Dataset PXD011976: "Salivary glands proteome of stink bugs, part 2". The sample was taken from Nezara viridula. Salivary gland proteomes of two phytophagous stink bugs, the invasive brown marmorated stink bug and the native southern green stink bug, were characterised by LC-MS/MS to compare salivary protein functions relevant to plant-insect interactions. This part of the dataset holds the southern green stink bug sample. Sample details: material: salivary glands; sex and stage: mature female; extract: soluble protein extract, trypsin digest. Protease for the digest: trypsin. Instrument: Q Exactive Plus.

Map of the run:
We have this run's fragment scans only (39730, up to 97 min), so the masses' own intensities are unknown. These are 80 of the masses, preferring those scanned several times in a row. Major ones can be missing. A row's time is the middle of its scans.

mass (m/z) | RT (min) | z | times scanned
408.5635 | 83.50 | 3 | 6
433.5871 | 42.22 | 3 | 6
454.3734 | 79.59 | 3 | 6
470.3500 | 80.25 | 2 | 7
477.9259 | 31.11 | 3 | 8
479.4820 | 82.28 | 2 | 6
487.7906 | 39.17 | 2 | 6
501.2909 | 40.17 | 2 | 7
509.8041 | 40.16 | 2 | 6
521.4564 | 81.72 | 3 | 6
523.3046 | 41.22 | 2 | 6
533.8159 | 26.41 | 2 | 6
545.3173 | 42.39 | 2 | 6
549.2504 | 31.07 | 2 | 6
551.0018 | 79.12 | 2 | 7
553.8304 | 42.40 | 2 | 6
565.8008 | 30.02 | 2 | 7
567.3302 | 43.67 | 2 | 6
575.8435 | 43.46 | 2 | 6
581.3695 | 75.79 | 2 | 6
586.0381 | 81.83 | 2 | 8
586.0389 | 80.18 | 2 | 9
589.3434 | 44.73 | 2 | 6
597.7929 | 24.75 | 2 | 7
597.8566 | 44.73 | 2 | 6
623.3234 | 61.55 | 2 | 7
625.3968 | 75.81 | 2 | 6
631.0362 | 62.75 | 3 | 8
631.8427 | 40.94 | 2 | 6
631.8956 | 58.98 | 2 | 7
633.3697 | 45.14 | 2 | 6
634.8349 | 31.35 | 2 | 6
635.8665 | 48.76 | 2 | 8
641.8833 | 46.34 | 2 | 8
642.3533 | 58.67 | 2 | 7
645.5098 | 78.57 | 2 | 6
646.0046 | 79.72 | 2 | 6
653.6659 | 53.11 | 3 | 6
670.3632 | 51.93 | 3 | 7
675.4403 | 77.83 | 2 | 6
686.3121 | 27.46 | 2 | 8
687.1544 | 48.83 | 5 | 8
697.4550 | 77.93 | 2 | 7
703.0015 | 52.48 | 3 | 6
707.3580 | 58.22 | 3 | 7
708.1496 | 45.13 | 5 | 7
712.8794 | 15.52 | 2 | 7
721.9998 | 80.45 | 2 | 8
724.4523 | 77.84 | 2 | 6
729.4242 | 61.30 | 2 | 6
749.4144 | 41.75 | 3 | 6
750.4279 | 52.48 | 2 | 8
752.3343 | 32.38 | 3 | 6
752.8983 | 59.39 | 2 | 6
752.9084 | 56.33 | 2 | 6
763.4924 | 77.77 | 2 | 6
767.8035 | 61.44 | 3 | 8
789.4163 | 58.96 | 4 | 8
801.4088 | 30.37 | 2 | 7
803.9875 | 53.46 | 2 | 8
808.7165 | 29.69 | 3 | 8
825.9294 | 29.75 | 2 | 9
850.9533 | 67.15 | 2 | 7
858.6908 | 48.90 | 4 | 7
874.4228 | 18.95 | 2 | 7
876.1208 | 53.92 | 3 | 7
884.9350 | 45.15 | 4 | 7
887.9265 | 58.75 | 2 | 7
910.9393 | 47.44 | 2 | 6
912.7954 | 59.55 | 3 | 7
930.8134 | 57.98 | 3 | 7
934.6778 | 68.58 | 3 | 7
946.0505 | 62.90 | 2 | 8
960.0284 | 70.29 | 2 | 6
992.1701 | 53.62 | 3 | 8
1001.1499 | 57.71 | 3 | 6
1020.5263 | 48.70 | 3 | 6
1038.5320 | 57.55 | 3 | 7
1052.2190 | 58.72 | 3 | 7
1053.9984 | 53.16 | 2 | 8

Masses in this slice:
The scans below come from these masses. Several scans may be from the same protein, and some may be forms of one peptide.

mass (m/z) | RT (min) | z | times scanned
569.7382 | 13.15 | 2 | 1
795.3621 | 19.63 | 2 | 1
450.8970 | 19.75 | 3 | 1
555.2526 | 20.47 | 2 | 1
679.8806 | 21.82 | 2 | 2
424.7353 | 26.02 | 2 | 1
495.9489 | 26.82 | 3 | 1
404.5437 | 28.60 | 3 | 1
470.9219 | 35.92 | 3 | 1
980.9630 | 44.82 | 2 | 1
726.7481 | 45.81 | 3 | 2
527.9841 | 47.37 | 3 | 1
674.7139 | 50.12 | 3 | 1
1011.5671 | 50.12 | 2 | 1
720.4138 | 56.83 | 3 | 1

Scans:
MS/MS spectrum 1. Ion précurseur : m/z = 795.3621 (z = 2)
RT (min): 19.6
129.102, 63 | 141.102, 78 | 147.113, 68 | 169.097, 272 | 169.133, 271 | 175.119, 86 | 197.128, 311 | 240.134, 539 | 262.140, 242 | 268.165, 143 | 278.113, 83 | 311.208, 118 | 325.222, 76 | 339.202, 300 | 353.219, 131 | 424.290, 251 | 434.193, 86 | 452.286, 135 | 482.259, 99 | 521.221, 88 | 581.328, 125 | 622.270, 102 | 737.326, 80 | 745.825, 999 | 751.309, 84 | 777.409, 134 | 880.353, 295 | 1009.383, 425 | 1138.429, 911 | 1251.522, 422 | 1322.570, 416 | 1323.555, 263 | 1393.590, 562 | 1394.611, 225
Sequence: VPAAIEEEETSGDDK - 99%
Peak identities:
129.102  y1-H2O
141.102  int PA-CO
147.113  y1
169.097  int PA
169.133  a2
197.128  b2
240.134  int PAA
262.140  y2
268.165  b3
311.208  a4
339.202  b4
353.219  int PAAI
424.290  a5
434.193  y4
452.286  b5
482.259  int PAAIE
521.221  y5
581.328  b6
622.270  y6
745.825  y14^2+
751.309  y7
880.353  y8
1138.429  y10
1251.522  y11
1322.570  y12
1393.590  y13

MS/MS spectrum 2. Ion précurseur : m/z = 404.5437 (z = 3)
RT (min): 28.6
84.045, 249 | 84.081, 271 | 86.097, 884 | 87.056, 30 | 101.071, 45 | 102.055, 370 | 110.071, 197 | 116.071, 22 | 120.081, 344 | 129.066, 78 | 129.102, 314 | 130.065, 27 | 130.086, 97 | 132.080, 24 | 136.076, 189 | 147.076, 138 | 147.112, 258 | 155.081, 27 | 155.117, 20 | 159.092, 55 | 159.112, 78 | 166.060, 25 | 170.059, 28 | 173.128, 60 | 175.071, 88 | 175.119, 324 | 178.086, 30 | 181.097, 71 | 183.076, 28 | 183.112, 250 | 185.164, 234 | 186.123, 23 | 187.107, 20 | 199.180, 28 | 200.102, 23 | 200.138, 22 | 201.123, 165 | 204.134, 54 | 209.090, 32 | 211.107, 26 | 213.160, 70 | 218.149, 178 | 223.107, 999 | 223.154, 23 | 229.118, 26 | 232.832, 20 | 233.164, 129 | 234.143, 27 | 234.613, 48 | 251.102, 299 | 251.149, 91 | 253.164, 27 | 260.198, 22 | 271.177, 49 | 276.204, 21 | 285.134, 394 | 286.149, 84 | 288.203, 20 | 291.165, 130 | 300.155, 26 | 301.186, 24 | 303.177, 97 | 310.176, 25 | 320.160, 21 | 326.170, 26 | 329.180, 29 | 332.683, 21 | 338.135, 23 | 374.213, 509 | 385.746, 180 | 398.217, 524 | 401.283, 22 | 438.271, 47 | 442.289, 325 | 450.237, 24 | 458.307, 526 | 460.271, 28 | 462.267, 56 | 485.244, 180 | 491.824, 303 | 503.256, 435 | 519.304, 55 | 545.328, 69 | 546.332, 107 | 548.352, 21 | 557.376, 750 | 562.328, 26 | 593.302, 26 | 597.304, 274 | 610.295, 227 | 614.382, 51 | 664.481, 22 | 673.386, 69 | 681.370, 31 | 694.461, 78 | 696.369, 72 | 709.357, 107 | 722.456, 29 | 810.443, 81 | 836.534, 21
Sequence: FHLPDVEAQR - 99%
Peak identities:
84.045  immonium E-H2O
86.097  immonium L/I
101.071  immonium Q
102.055  immonium E
110.071  immonium H
120.081  immonium F
175.119  y1
285.134  b2
286.149  y2-NH3
300.155  int VEA
303.177  y2
326.170  int LPD
374.213  y3
398.217  b3
485.244  y4-H2O
503.256  y4
610.295  b5
681.370  a6
709.357  b6

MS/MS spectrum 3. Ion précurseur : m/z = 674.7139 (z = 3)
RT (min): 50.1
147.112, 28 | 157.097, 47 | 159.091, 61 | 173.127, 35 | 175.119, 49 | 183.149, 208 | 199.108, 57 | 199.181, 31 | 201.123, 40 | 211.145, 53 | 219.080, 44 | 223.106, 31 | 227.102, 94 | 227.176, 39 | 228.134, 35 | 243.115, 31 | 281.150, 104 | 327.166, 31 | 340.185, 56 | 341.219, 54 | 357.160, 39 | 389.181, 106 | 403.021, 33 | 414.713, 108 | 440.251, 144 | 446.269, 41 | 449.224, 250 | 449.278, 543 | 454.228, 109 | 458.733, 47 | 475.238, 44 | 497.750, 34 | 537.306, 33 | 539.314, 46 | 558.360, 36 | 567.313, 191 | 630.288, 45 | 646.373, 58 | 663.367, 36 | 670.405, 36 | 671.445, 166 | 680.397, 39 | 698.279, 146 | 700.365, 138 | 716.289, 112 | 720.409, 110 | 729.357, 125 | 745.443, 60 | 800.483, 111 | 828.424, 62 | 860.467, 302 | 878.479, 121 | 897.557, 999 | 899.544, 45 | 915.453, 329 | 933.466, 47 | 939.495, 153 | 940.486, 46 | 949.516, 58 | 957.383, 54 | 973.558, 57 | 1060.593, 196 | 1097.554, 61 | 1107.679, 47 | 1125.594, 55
Sequence: LPTQPYQSPIPELNLIAK - 99%
Peak identities:
147.112  y1
183.149  a2
199.108  int PT
199.181  int LI-CO
201.123  y2-NH3
211.145  b2
227.102  int PE
227.176  int LI
228.134  int LN
327.166  int PTQ
340.185  int IPE
341.219  int LNL
389.181  int QPY
440.251  b4
449.278  y8^2+
454.228  int PELN
537.306  b5
558.360  y5
567.313  int PELNL
671.445  y6
680.397  int PELNLI
700.365  b6
800.483  y7
828.424  b7
915.453  b8
1107.679  y10
1125.594  b10
Probably co-isolated: GVMSIDVTDLLGK (2+, m/z 674.36): b2 157.097, y6 646.373, y7 745.443, y8 860.467, y9 973.558, y10 1060.593

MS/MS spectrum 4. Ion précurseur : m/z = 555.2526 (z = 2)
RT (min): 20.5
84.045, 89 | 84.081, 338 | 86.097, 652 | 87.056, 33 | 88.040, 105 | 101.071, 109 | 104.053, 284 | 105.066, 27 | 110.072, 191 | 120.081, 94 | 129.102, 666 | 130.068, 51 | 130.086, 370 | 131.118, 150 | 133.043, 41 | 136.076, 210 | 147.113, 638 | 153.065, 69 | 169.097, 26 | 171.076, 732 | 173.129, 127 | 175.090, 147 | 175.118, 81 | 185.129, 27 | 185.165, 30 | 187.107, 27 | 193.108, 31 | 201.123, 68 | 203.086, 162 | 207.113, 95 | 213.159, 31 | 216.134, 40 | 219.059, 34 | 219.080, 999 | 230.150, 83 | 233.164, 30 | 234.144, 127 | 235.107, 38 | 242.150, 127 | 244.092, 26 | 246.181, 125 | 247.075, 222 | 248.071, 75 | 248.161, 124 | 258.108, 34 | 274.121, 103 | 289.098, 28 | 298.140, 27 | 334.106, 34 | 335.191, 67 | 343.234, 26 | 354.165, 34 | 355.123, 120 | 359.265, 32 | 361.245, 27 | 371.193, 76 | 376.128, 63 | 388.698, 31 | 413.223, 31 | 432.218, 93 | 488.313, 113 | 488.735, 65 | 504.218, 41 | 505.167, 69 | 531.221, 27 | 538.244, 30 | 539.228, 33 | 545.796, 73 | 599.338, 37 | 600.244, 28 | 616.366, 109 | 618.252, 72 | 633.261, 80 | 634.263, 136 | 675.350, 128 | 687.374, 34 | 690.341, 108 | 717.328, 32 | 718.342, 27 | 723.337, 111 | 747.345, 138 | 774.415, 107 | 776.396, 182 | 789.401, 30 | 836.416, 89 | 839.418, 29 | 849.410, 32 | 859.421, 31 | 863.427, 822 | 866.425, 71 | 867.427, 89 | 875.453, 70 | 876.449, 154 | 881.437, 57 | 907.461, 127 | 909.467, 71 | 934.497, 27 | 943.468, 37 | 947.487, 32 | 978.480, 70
Sequence: DMSC(cam)QELVK - 99%
Peak identities:
84.045  immonium E-H2O
84.081  immonium K-NH3
86.097  immonium L/I
88.040  a1
101.071  immonium Q
104.053  immonium M
129.102  y1-H2O
130.086  y1-NH3
133.043  immonium C(cam)
147.113  y1
185.165  int LV-CO
213.159  int LV
219.080  a2
246.181  y2
247.075  b2
248.071  int SC(cam)
258.108  int QE
289.098  int C(cam)Q
334.106  b3
359.265  y3
371.193  int QEL
376.128  int SC(cam)Q
388.698  y6^2+
432.218  y7^2+
488.313  y4
488.735  y8-H2O^2+
505.167  int SC(cam)QE
531.221  int C(cam)QEL
599.338  y5-NH3
616.366  y5
776.396  y6
863.427  y7

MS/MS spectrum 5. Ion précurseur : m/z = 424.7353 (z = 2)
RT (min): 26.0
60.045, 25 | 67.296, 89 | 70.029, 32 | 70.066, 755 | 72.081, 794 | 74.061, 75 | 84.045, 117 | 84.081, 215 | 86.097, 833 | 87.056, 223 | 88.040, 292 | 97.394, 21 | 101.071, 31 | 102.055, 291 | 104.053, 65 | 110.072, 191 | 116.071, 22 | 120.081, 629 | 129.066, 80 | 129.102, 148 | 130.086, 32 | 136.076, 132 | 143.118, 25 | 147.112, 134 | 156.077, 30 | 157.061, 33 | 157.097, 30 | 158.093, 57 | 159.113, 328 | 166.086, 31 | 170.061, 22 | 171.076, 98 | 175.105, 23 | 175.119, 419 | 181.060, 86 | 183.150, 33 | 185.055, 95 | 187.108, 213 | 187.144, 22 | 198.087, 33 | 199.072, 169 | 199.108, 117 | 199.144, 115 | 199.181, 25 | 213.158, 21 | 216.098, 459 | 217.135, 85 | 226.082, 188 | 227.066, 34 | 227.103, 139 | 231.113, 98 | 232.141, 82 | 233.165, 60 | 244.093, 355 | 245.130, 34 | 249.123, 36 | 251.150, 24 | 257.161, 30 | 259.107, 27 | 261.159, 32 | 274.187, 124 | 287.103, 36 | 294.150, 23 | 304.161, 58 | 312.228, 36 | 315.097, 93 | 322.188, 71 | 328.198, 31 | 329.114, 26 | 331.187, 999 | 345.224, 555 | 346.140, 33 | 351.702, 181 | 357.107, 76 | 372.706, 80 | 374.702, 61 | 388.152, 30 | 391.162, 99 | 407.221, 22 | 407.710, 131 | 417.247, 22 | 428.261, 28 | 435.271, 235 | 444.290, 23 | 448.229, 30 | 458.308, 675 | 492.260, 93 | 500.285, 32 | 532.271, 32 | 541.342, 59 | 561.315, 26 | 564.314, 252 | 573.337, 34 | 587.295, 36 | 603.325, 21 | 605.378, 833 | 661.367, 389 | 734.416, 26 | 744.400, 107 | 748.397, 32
Sequence: NEFLAVR - 99%
Peak identities:
72.081  immonium V
84.045  immonium E-H2O
86.097  immonium L/I
87.056  a1
102.055  immonium E
120.081  immonium F
158.093  y1-NH3
175.119  y1
216.098  a2
226.082  b2-H2O
227.066  b2-NH3
233.165  int FL-CO
244.093  b2
257.161  y2-NH3
261.159  int FL
274.187  y2
328.198  y3-NH3
345.224  y3
391.162  b3
458.308  y4
605.378  y5
734.416  y6

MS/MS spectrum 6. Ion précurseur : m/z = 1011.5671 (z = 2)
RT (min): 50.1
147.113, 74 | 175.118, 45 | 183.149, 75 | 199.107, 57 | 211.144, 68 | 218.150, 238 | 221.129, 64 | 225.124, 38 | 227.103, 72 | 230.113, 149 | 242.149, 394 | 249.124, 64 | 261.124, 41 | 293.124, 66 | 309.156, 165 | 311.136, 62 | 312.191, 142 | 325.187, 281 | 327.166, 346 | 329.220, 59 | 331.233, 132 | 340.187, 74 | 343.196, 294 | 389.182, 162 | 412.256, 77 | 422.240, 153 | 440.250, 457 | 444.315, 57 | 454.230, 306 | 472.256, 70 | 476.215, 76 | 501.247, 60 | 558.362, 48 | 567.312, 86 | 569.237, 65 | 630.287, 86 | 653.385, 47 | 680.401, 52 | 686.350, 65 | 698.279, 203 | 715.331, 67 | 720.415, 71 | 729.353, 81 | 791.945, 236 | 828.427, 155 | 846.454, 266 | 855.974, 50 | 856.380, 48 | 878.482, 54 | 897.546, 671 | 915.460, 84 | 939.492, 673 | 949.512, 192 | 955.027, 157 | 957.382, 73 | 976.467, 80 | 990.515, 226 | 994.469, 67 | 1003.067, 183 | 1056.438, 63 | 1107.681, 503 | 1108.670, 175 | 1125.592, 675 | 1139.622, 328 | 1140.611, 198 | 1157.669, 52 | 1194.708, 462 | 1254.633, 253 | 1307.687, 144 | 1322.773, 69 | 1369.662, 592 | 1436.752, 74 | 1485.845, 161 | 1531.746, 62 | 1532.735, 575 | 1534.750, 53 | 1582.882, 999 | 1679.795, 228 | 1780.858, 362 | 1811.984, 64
Same neutral mass as scan 3, at another charge and at about the same time. Shared peaks include scan 3's b2, b4, b7, b8, b10, y1, y5 and y10.
Sequence: LPTQPYQSPIPELNLIAK - 99%
Peak identities:
147.113  y1
183.149  a2
199.107  int PT
211.144  b2
218.150  y2
227.103  int PE
230.113  int TQ
261.124  int PY
309.156  int PTQ-H2O
312.191  b3
327.166  int PTQ
331.233  y3
340.187  int IPE
389.182  int QPY
412.256  a4
422.240  b4-H2O
440.250  b4
444.315  y4
454.230  int PELN
476.215  int PYQS
558.362  y5
567.312  int PELNL
653.385  y12-NH3^2+
680.401  int PELNLI
686.350  int PYQSPI
791.945  y14^2+
828.427  b7
855.974  y15^2+
897.546  y8
915.460  b8
955.027  y17^2+
1003.067  precursor-NH3^2+
1107.681  y10
1125.592  b10
1194.708  y11
1322.773  y12
1485.845  y13
1582.882  y14
1811.984  y16
Probably co-isolated: IQTFYNDSLPIVEYYR (2+, m/z 1011.00): y1 175.118, b2 242.149, b3 343.196, y3 501.247, y4 630.287, y5 729.353, y7 939.492, y10 1254.633, y12 1531.746

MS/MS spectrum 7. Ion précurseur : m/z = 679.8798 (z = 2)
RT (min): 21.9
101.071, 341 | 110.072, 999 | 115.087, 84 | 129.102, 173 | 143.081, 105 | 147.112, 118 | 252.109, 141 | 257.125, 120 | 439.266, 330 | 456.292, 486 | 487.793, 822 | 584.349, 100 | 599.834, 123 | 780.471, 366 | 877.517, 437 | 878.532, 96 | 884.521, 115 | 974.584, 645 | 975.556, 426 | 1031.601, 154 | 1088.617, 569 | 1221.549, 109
Sequence: AAQGGPPPVQPLAR - 99%
Peak identities:
101.071  immonium Q
115.087  a2
143.081  b2
257.125  int AQG
439.266  y8^2+
456.292  y4
487.793  y9^2+
584.349  y5
780.471  y7
877.517  y8
974.584  y9
1031.601  y10
1088.617  y11

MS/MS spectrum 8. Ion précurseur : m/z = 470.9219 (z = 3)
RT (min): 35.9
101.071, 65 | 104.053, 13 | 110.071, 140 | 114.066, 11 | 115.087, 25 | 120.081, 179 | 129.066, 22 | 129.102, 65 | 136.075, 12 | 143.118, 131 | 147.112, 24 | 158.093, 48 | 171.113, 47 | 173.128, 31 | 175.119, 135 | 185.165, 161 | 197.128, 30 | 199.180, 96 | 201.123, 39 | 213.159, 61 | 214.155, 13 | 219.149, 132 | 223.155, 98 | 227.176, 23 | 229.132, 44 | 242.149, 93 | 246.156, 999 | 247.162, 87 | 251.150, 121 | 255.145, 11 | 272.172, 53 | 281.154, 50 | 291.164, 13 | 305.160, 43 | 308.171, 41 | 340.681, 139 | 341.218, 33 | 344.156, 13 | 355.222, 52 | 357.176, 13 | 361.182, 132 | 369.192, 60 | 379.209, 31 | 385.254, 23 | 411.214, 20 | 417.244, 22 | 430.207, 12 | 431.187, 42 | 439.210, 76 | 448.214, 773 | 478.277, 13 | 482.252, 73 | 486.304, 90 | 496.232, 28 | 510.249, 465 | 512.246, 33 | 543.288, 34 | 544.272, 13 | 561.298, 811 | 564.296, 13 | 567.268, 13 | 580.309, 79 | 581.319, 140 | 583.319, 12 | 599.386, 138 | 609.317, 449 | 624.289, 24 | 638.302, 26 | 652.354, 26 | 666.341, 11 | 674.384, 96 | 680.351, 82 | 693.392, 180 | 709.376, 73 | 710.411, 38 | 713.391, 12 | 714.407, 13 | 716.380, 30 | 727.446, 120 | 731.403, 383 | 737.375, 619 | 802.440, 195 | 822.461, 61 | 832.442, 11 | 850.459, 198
Sequence: HIGMAVAGLISDAR - 99%
Peak identities:
101.071  int AG-CO
104.053  immonium M
110.071  immonium H
129.066  int AG
143.118  int IG-CO
158.093  y1-NH3
171.113  int IG
173.128  int IS-CO
175.119  y1
199.180  int LI-CO
201.123  int IS
223.155  a2
227.176  int LI
229.132  y2-NH3
242.149  int AVA
246.156  y2
251.150  b2
281.154  y5^2+
305.160  b6^2+
308.171  b3
340.681  b7^2+
341.218  int VAGL
344.156  y3-NH3
361.182  y3
369.192  b8^2+
411.214  a4
430.207  y4-H2O
431.187  y4-NH3
439.210  b4
448.214  y4
482.252  a5
510.249  b5
543.288  y5-H2O
544.272  y5-NH3
561.298  y5
581.319  a6
609.317  b6
652.354  a7
674.384  y6
680.351  b7
709.376  a8
713.391  y7-H2O
731.403  y7
737.375  b8
802.440  y8
822.461  a9
832.442  b9-H2O
850.459  b9

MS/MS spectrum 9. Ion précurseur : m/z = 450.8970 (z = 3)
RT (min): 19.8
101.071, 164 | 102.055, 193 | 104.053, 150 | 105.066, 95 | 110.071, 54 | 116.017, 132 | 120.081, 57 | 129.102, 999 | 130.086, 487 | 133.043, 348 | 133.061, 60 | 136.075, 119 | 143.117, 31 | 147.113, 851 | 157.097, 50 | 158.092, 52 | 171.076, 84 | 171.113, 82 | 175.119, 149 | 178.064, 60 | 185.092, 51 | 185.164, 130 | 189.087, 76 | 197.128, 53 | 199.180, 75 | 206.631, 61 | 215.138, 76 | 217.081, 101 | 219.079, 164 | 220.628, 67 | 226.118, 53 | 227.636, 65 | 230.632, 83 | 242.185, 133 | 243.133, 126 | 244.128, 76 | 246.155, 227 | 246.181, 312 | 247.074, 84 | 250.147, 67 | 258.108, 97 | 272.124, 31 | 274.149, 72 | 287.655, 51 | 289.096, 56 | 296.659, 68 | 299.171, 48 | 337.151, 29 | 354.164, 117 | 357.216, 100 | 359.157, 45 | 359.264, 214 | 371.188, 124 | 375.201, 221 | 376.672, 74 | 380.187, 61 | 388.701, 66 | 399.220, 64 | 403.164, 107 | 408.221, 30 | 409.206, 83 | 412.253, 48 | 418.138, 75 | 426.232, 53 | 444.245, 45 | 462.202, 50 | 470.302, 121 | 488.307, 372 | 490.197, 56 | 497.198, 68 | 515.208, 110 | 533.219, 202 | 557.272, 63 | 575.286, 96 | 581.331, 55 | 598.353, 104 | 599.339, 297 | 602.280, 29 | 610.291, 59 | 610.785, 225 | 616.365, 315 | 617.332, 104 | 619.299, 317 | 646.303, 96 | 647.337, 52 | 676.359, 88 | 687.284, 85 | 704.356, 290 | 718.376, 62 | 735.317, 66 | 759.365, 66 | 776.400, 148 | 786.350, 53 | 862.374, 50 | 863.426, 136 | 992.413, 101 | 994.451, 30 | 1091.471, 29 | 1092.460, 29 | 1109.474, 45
Against scan 4, the neutral mass is about 241.18 Da heavier. Recurring here: that scan's y1, y2, y3, y4, y5, y6, y6^2+ and y7. Shifted by that mass: that scan's b3 to 575.286 (b5 here).
Sequence: LKDMSC(cam)QELVK - 99%
Peak identities:
101.071  immonium Q
102.055  immonium E
104.053  immonium M
129.102  y1-H2O
130.086  y1-NH3
133.043  immonium C(cam)
147.113  y1
215.138  int EL-CO
219.079  int MS
242.185  b2
243.133  int EL
244.128  int KD
246.181  y2
247.074  int DM
258.108  int QE
289.096  int C(cam)Q
357.216  b3
359.157  b6-H2O^2+
359.264  y3
380.187  y6-NH3^2+
388.701  y6^2+
418.138  int C(cam)QE
462.202  int KDMS
470.302  y4-H2O
488.307  y4
557.272  b5-H2O
575.286  b5
598.353  y5-H2O
599.339  y5-NH3
610.291  y10-H2O^2+
610.785  y10-NH3^2+
616.365  y5
619.299  y10^2+
735.317  b6
759.365  y6-NH3
776.400  y6
863.426  y7
992.413  b8
1091.471  y9-H2O
1092.460  y9-NH3

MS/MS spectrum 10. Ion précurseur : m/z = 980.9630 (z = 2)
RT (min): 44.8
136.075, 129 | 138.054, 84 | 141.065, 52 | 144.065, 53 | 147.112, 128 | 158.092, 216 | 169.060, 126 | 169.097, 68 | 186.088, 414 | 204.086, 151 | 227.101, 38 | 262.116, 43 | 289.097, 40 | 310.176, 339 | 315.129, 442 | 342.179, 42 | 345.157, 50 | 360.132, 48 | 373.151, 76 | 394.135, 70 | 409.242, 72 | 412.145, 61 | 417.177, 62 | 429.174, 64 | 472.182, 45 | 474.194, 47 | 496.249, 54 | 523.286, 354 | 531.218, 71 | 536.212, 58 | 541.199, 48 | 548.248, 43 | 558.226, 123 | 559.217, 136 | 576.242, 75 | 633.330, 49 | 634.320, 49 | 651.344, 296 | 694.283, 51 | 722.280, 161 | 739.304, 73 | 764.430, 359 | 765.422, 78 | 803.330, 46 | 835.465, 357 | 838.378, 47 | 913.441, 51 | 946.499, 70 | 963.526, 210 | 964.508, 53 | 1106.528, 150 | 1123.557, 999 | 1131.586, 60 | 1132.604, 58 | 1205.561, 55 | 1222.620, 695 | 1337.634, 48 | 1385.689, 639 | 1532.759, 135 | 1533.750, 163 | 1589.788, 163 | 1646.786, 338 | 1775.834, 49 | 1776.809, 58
Sequence: NAEGGFYVC(cam)QALQNVYK - 99%
Peak identities:
136.075  immonium Y
147.112  y1
158.092  a2
169.060  b2-NH3
186.088  b2
262.116  int GGF
289.097  int C(cam)Q
310.176  y2
315.129  b3
342.179  int QNV
360.132  int C(cam)QA
409.242  y3
412.145  b5-NH3
429.174  b5
523.286  y4
548.248  a6
558.226  b6-H2O
559.217  b6-NH3
576.242  b6
634.320  y5-NH3
651.344  y5
722.280  b7-NH3
739.304  b7
764.430  y6
835.465  y7
838.378  b8
946.499  y8-NH3
963.526  y8
1106.528  y9-NH3
1123.557  y9
1222.620  y10
1385.689  y11
1532.759  y12
1533.750  y12 isotope
1589.788  y13
1646.786  y14
1775.834  y15

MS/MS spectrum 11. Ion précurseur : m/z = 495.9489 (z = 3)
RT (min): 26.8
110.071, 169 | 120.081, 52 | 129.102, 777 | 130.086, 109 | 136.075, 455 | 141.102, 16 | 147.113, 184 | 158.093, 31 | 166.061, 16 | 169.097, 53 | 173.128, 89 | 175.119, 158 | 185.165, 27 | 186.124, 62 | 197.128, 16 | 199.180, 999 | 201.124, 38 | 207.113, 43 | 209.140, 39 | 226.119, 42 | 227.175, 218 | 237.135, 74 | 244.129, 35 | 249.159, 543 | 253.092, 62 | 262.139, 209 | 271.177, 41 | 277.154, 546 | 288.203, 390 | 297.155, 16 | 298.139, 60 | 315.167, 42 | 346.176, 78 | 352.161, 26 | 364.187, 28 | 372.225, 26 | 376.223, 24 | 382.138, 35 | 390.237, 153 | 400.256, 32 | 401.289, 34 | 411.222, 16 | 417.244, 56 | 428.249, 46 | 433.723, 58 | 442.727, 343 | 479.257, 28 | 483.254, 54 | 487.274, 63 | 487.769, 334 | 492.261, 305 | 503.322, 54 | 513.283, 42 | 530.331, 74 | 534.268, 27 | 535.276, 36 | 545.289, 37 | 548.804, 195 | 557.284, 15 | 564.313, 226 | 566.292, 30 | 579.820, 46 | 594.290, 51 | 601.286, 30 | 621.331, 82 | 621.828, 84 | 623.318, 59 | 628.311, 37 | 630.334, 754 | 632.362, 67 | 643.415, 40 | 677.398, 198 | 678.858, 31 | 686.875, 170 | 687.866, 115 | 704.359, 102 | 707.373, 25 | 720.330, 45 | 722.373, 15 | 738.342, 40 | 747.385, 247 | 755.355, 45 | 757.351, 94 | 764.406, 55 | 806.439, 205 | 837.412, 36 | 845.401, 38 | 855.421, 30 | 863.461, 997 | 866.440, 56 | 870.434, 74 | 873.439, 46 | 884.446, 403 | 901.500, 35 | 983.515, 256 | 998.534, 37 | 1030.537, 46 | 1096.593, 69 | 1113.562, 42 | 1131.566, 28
Sequence: IIYLVHDELKDK - 99%
Peak identities:
110.071  immonium H
129.102  y1-H2O
130.086  y1-NH3
136.075  immonium Y
147.113  y1
199.180  a2
209.140  int VH-CO
227.175  b2
237.135  int VH
244.129  y2-H2O
249.159  int IY-CO
253.092  int HD
262.139  y2
277.154  int IY
352.161  int VHD
372.225  b3-H2O
376.223  int YLV
382.138  int HDE
390.237  b3
433.723  y7-H2O^2+
442.727  y7^2+
483.254  b8-H2O^2+
492.261  b8^2+
503.322  b4
513.283  int YLVH
548.804  b9^2+
621.331  y10-H2O^2+
621.828  y10-H2O^2+ isotope
630.334  y10^2+
632.362  y5
686.875  y11^2+
747.385  y6
866.440  y7-H2O
884.446  y7
983.515  b8
1096.593  b9
Probably co-isolated: ISEKEEEIEIIR (3+, m/z 496.60): y1 175.119, b2 201.124, y2 288.203, y3 401.289, y4 530.331, y5 643.415, y7 901.500, y8 1030.537

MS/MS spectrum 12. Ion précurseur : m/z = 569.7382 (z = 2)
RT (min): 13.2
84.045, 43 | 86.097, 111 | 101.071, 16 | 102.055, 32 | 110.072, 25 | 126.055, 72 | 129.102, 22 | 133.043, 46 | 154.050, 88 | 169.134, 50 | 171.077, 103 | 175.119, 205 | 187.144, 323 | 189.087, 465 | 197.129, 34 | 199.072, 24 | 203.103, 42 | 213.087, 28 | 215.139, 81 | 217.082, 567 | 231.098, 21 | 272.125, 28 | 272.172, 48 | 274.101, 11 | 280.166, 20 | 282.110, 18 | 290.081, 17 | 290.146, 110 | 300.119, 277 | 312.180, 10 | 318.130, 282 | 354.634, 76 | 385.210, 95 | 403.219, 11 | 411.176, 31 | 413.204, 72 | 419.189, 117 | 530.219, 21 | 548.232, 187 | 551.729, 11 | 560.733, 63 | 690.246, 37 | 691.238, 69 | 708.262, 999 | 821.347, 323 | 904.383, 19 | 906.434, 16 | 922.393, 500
Sequence: SETIC(cam)EEDR - 99%
Peak identities:
84.045  immonium E-H2O
86.097  immonium L/I
102.055  immonium E
133.043  immonium C(cam)
175.119  y1
187.144  int TI-CO
189.087  a2
197.129  int TI-H2O
199.072  b2-H2O
203.103  int ET-CO
213.087  int ET-H2O
215.139  int TI
217.082  b2
231.098  int ET
290.081  int C(cam)E
290.146  y2
300.119  b3-H2O
318.130  b3
354.634  y5^2+
411.176  y6^2+
413.204  b4-H2O
419.189  y3
530.219  y4-H2O
548.232  y4
560.733  precursor-H2O^2+
690.246  y5-H2O
691.238  y5-NH3
708.262  y5
821.347  y6
904.383  y7-H2O
922.393  y7

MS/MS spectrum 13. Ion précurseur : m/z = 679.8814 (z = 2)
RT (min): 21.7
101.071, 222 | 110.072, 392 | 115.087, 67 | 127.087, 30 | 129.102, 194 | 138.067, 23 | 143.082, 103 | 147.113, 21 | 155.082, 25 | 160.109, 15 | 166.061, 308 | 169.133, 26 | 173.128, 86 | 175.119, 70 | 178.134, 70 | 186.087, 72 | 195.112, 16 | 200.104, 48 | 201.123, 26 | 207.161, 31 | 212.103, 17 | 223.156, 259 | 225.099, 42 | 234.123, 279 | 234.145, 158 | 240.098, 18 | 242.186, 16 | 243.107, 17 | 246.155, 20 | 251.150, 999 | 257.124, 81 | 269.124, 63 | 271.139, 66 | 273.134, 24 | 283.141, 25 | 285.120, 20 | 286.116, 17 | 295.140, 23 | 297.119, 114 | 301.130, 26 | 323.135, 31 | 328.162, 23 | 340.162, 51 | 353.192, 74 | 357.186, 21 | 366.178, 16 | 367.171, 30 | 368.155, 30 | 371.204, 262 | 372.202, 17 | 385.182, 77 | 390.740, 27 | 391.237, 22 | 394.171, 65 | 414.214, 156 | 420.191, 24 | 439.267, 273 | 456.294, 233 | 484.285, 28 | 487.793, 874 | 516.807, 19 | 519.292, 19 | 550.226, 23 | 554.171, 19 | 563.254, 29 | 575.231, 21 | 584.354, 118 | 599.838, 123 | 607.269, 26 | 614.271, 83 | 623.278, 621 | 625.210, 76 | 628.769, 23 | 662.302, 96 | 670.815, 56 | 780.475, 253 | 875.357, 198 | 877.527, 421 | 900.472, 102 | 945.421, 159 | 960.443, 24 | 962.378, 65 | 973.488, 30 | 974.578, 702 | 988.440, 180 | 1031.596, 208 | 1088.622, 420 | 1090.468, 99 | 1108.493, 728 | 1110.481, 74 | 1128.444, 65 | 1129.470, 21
Same precursor as scan 7 and at about the same time. Shared peaks include that scan's y5, y7, y8, y8^2+, y9, y9^2+, y10 and y11.
Sequence: AAQGGPPPVQPLAR - 99%
Peak identities:
101.071  immonium Q
115.087  a2
143.082  b2
175.119  y1
212.103  int GGP
243.107  int QGG
246.155  y2
257.124  int AQG
271.139  b3
328.162  b4
340.162  int QGGP
357.186  a5
367.171  b5-H2O
368.155  b5-NH3
385.182  b5
390.740  y7^2+
391.237  int PPPV
439.267  y8^2+
456.294  y4
487.793  y9^2+
519.292  int PPPVQ
584.354  y5
780.475  y7
877.527  y8
974.578  y9
1031.596  y10
1088.622  y11

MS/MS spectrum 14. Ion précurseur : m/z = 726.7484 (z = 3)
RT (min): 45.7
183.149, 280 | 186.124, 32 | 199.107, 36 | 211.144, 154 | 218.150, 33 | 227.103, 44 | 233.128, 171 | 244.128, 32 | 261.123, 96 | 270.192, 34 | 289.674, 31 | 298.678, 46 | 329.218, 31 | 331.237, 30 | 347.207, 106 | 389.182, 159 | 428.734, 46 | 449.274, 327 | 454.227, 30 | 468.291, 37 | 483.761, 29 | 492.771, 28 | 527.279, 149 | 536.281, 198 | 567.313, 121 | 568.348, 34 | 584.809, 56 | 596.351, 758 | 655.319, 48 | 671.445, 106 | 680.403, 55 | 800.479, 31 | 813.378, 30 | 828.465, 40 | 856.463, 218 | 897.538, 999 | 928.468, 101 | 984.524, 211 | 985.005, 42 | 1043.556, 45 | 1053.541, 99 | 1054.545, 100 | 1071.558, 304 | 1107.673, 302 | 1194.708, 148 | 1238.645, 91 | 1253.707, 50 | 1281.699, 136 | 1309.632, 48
Against scan 3, this peptide measures about 156.10 Da heavier. The peaks in common include scan 3's y6, y7, y8^2+ and y10. Shifted by that mass: scan 3's b4 to 596.351 (b5 here), b6 to 856.463 (b7 here), b7 to 984.524 (b8 here), b8 to 1071.558 (b9 here), b10 to 1281.699 (b11 here).
Sequence: RLPTQPYQSPIPELNLIAK - 99%
Peak identities:
183.149  int LP-CO
199.107  int PT
211.144  int LP
218.150  y2
227.103  int PE
233.128  int PY-CO
261.123  int PY
270.192  b2
289.674  b5-H2O^2+
298.678  b5^2+
331.237  y3
347.207  b6^2+
389.182  int QPY
428.734  b7^2+
449.274  y8^2+
454.227  int PELN
468.291  b4
483.761  b8-H2O^2+
492.771  b8^2+
527.279  b9-H2O^2+
536.281  b9^2+
567.313  int PELNL
584.809  b10^2+
596.351  b5
671.445  y6
800.479  y7
856.463  b7
897.538  y8
984.524  b8
1043.556  a9
1053.541  b9-H2O
1054.545  b9-H2O isotope
1071.558  b9
1107.673  y10
1194.708  y11
1281.699  b11

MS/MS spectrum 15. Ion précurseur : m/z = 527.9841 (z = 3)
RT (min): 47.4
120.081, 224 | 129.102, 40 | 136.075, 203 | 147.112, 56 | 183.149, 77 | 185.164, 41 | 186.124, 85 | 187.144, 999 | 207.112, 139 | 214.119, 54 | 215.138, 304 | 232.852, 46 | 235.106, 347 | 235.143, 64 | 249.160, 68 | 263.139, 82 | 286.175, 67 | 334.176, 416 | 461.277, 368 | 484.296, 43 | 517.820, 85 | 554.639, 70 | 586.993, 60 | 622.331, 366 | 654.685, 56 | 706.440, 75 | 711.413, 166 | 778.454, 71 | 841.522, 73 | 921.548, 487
Sequence: TLAYVLPIVQSLHK - 99%
Peak identities:
129.102  y1-H2O
136.075  immonium Y
147.112  y1
187.144  a2
207.112  int AY-CO
215.138  b2
235.106  int AY
235.143  int YV-CO
263.139  int YV
286.175  b3
334.176  int AYV
461.277  y8^2+
517.820  y9^2+
711.413  y6
921.548  y8

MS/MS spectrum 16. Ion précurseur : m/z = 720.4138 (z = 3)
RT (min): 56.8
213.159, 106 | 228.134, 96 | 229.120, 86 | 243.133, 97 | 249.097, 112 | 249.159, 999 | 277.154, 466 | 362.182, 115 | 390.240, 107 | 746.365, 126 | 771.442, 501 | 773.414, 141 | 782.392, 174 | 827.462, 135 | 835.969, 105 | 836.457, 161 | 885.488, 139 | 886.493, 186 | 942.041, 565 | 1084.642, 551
Sequence: YIIVEPTMKPLVLC(cam)ELLK - 90%
Peak identities:
213.159  int IV
229.120  int VE
243.133  int EL
249.159  a2
277.154  b2
390.240  b3
771.442  y13^2+
827.462  y14-NH3^2+
835.969  y14^2+
885.488  y15^2+
942.041  y16^2+
1084.642  y9

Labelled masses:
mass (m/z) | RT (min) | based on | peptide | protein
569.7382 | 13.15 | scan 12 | SETIC(cam)EEDR | Uncharacterized protein (A0A9P0HH97)
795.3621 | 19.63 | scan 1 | VPAAIEEEETSGDDK | Uncharacterized protein (A0A9P0HH97)
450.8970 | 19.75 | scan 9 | LKDMSC(cam)QELVK | Proteasome subunit alpha type (A0A9P0GVJ4)
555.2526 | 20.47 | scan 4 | DMSC(cam)QELVK | Proteasome subunit alpha type (A0A9P0GVJ4)
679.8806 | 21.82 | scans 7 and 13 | AAQGGPPPVQPLAR | Uncharacterized protein (A0A9P0HH97)
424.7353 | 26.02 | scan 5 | NEFLAVR | Uncharacterized protein (A0A9P0HH97)
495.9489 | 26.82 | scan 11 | IIYLVHDELKDK | Proteasome subunit alpha type (A0A9P0GVJ4)
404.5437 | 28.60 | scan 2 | FHLPDVEAQR | Uncharacterized protein (A0A9P0HH97)
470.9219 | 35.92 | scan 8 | HIGMAVAGLISDAR | Proteasome subunit alpha type (A0A9P0GVJ4)
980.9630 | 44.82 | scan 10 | NAEGGFYVC(cam)QALQNVYK | Uncharacterized protein (A0A9P0HH97)
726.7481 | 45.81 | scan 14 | RLPTQPYQSPIPELNLIAK | Uncharacterized protein (A0A9P0HH97)
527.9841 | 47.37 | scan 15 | TLAYVLPIVQSLHK | ATP-dependent RNA helicase (A0A9P0MWP6)
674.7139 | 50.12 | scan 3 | LPTQPYQSPIPELNLIAK | Uncharacterized protein (A0A9P0HH97)
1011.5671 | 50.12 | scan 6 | LPTQPYQSPIPELNLIAK | Uncharacterized protein (A0A9P0HH97)
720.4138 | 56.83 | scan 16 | YIIVEPTMKPLVLC(cam)ELLK | ATP-dependent RNA helicase (A0A9P0MWP6)

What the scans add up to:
- Scans 1, 2, 3, 5, 6, 7, 10, 12, 13 and 14: 8 peptides of Uncharacterized protein (NEZAVI_LOCUS10914, A0A9P0HH97). These scans cover residues 21-34, 79-87, 262-276, 283-301, 322-345 and 391-400 of its 588 residues.
- Scans 4, 8, 9 and 11: 4 peptides of Proteasome subunit alpha type (NEZAVI_LOCUS864, A0A9P0GVJ4). These scans cover residues 73-86, 182-192 and 197-208 of its 255 residues.
- Scans 15 and 16: 2 peptides of ATP-dependent RNA helicase (NEZAVI_LOCUS14900, A0A9P0MWP6). These scans cover residues 165-178 and 374-391 of its 581 residues.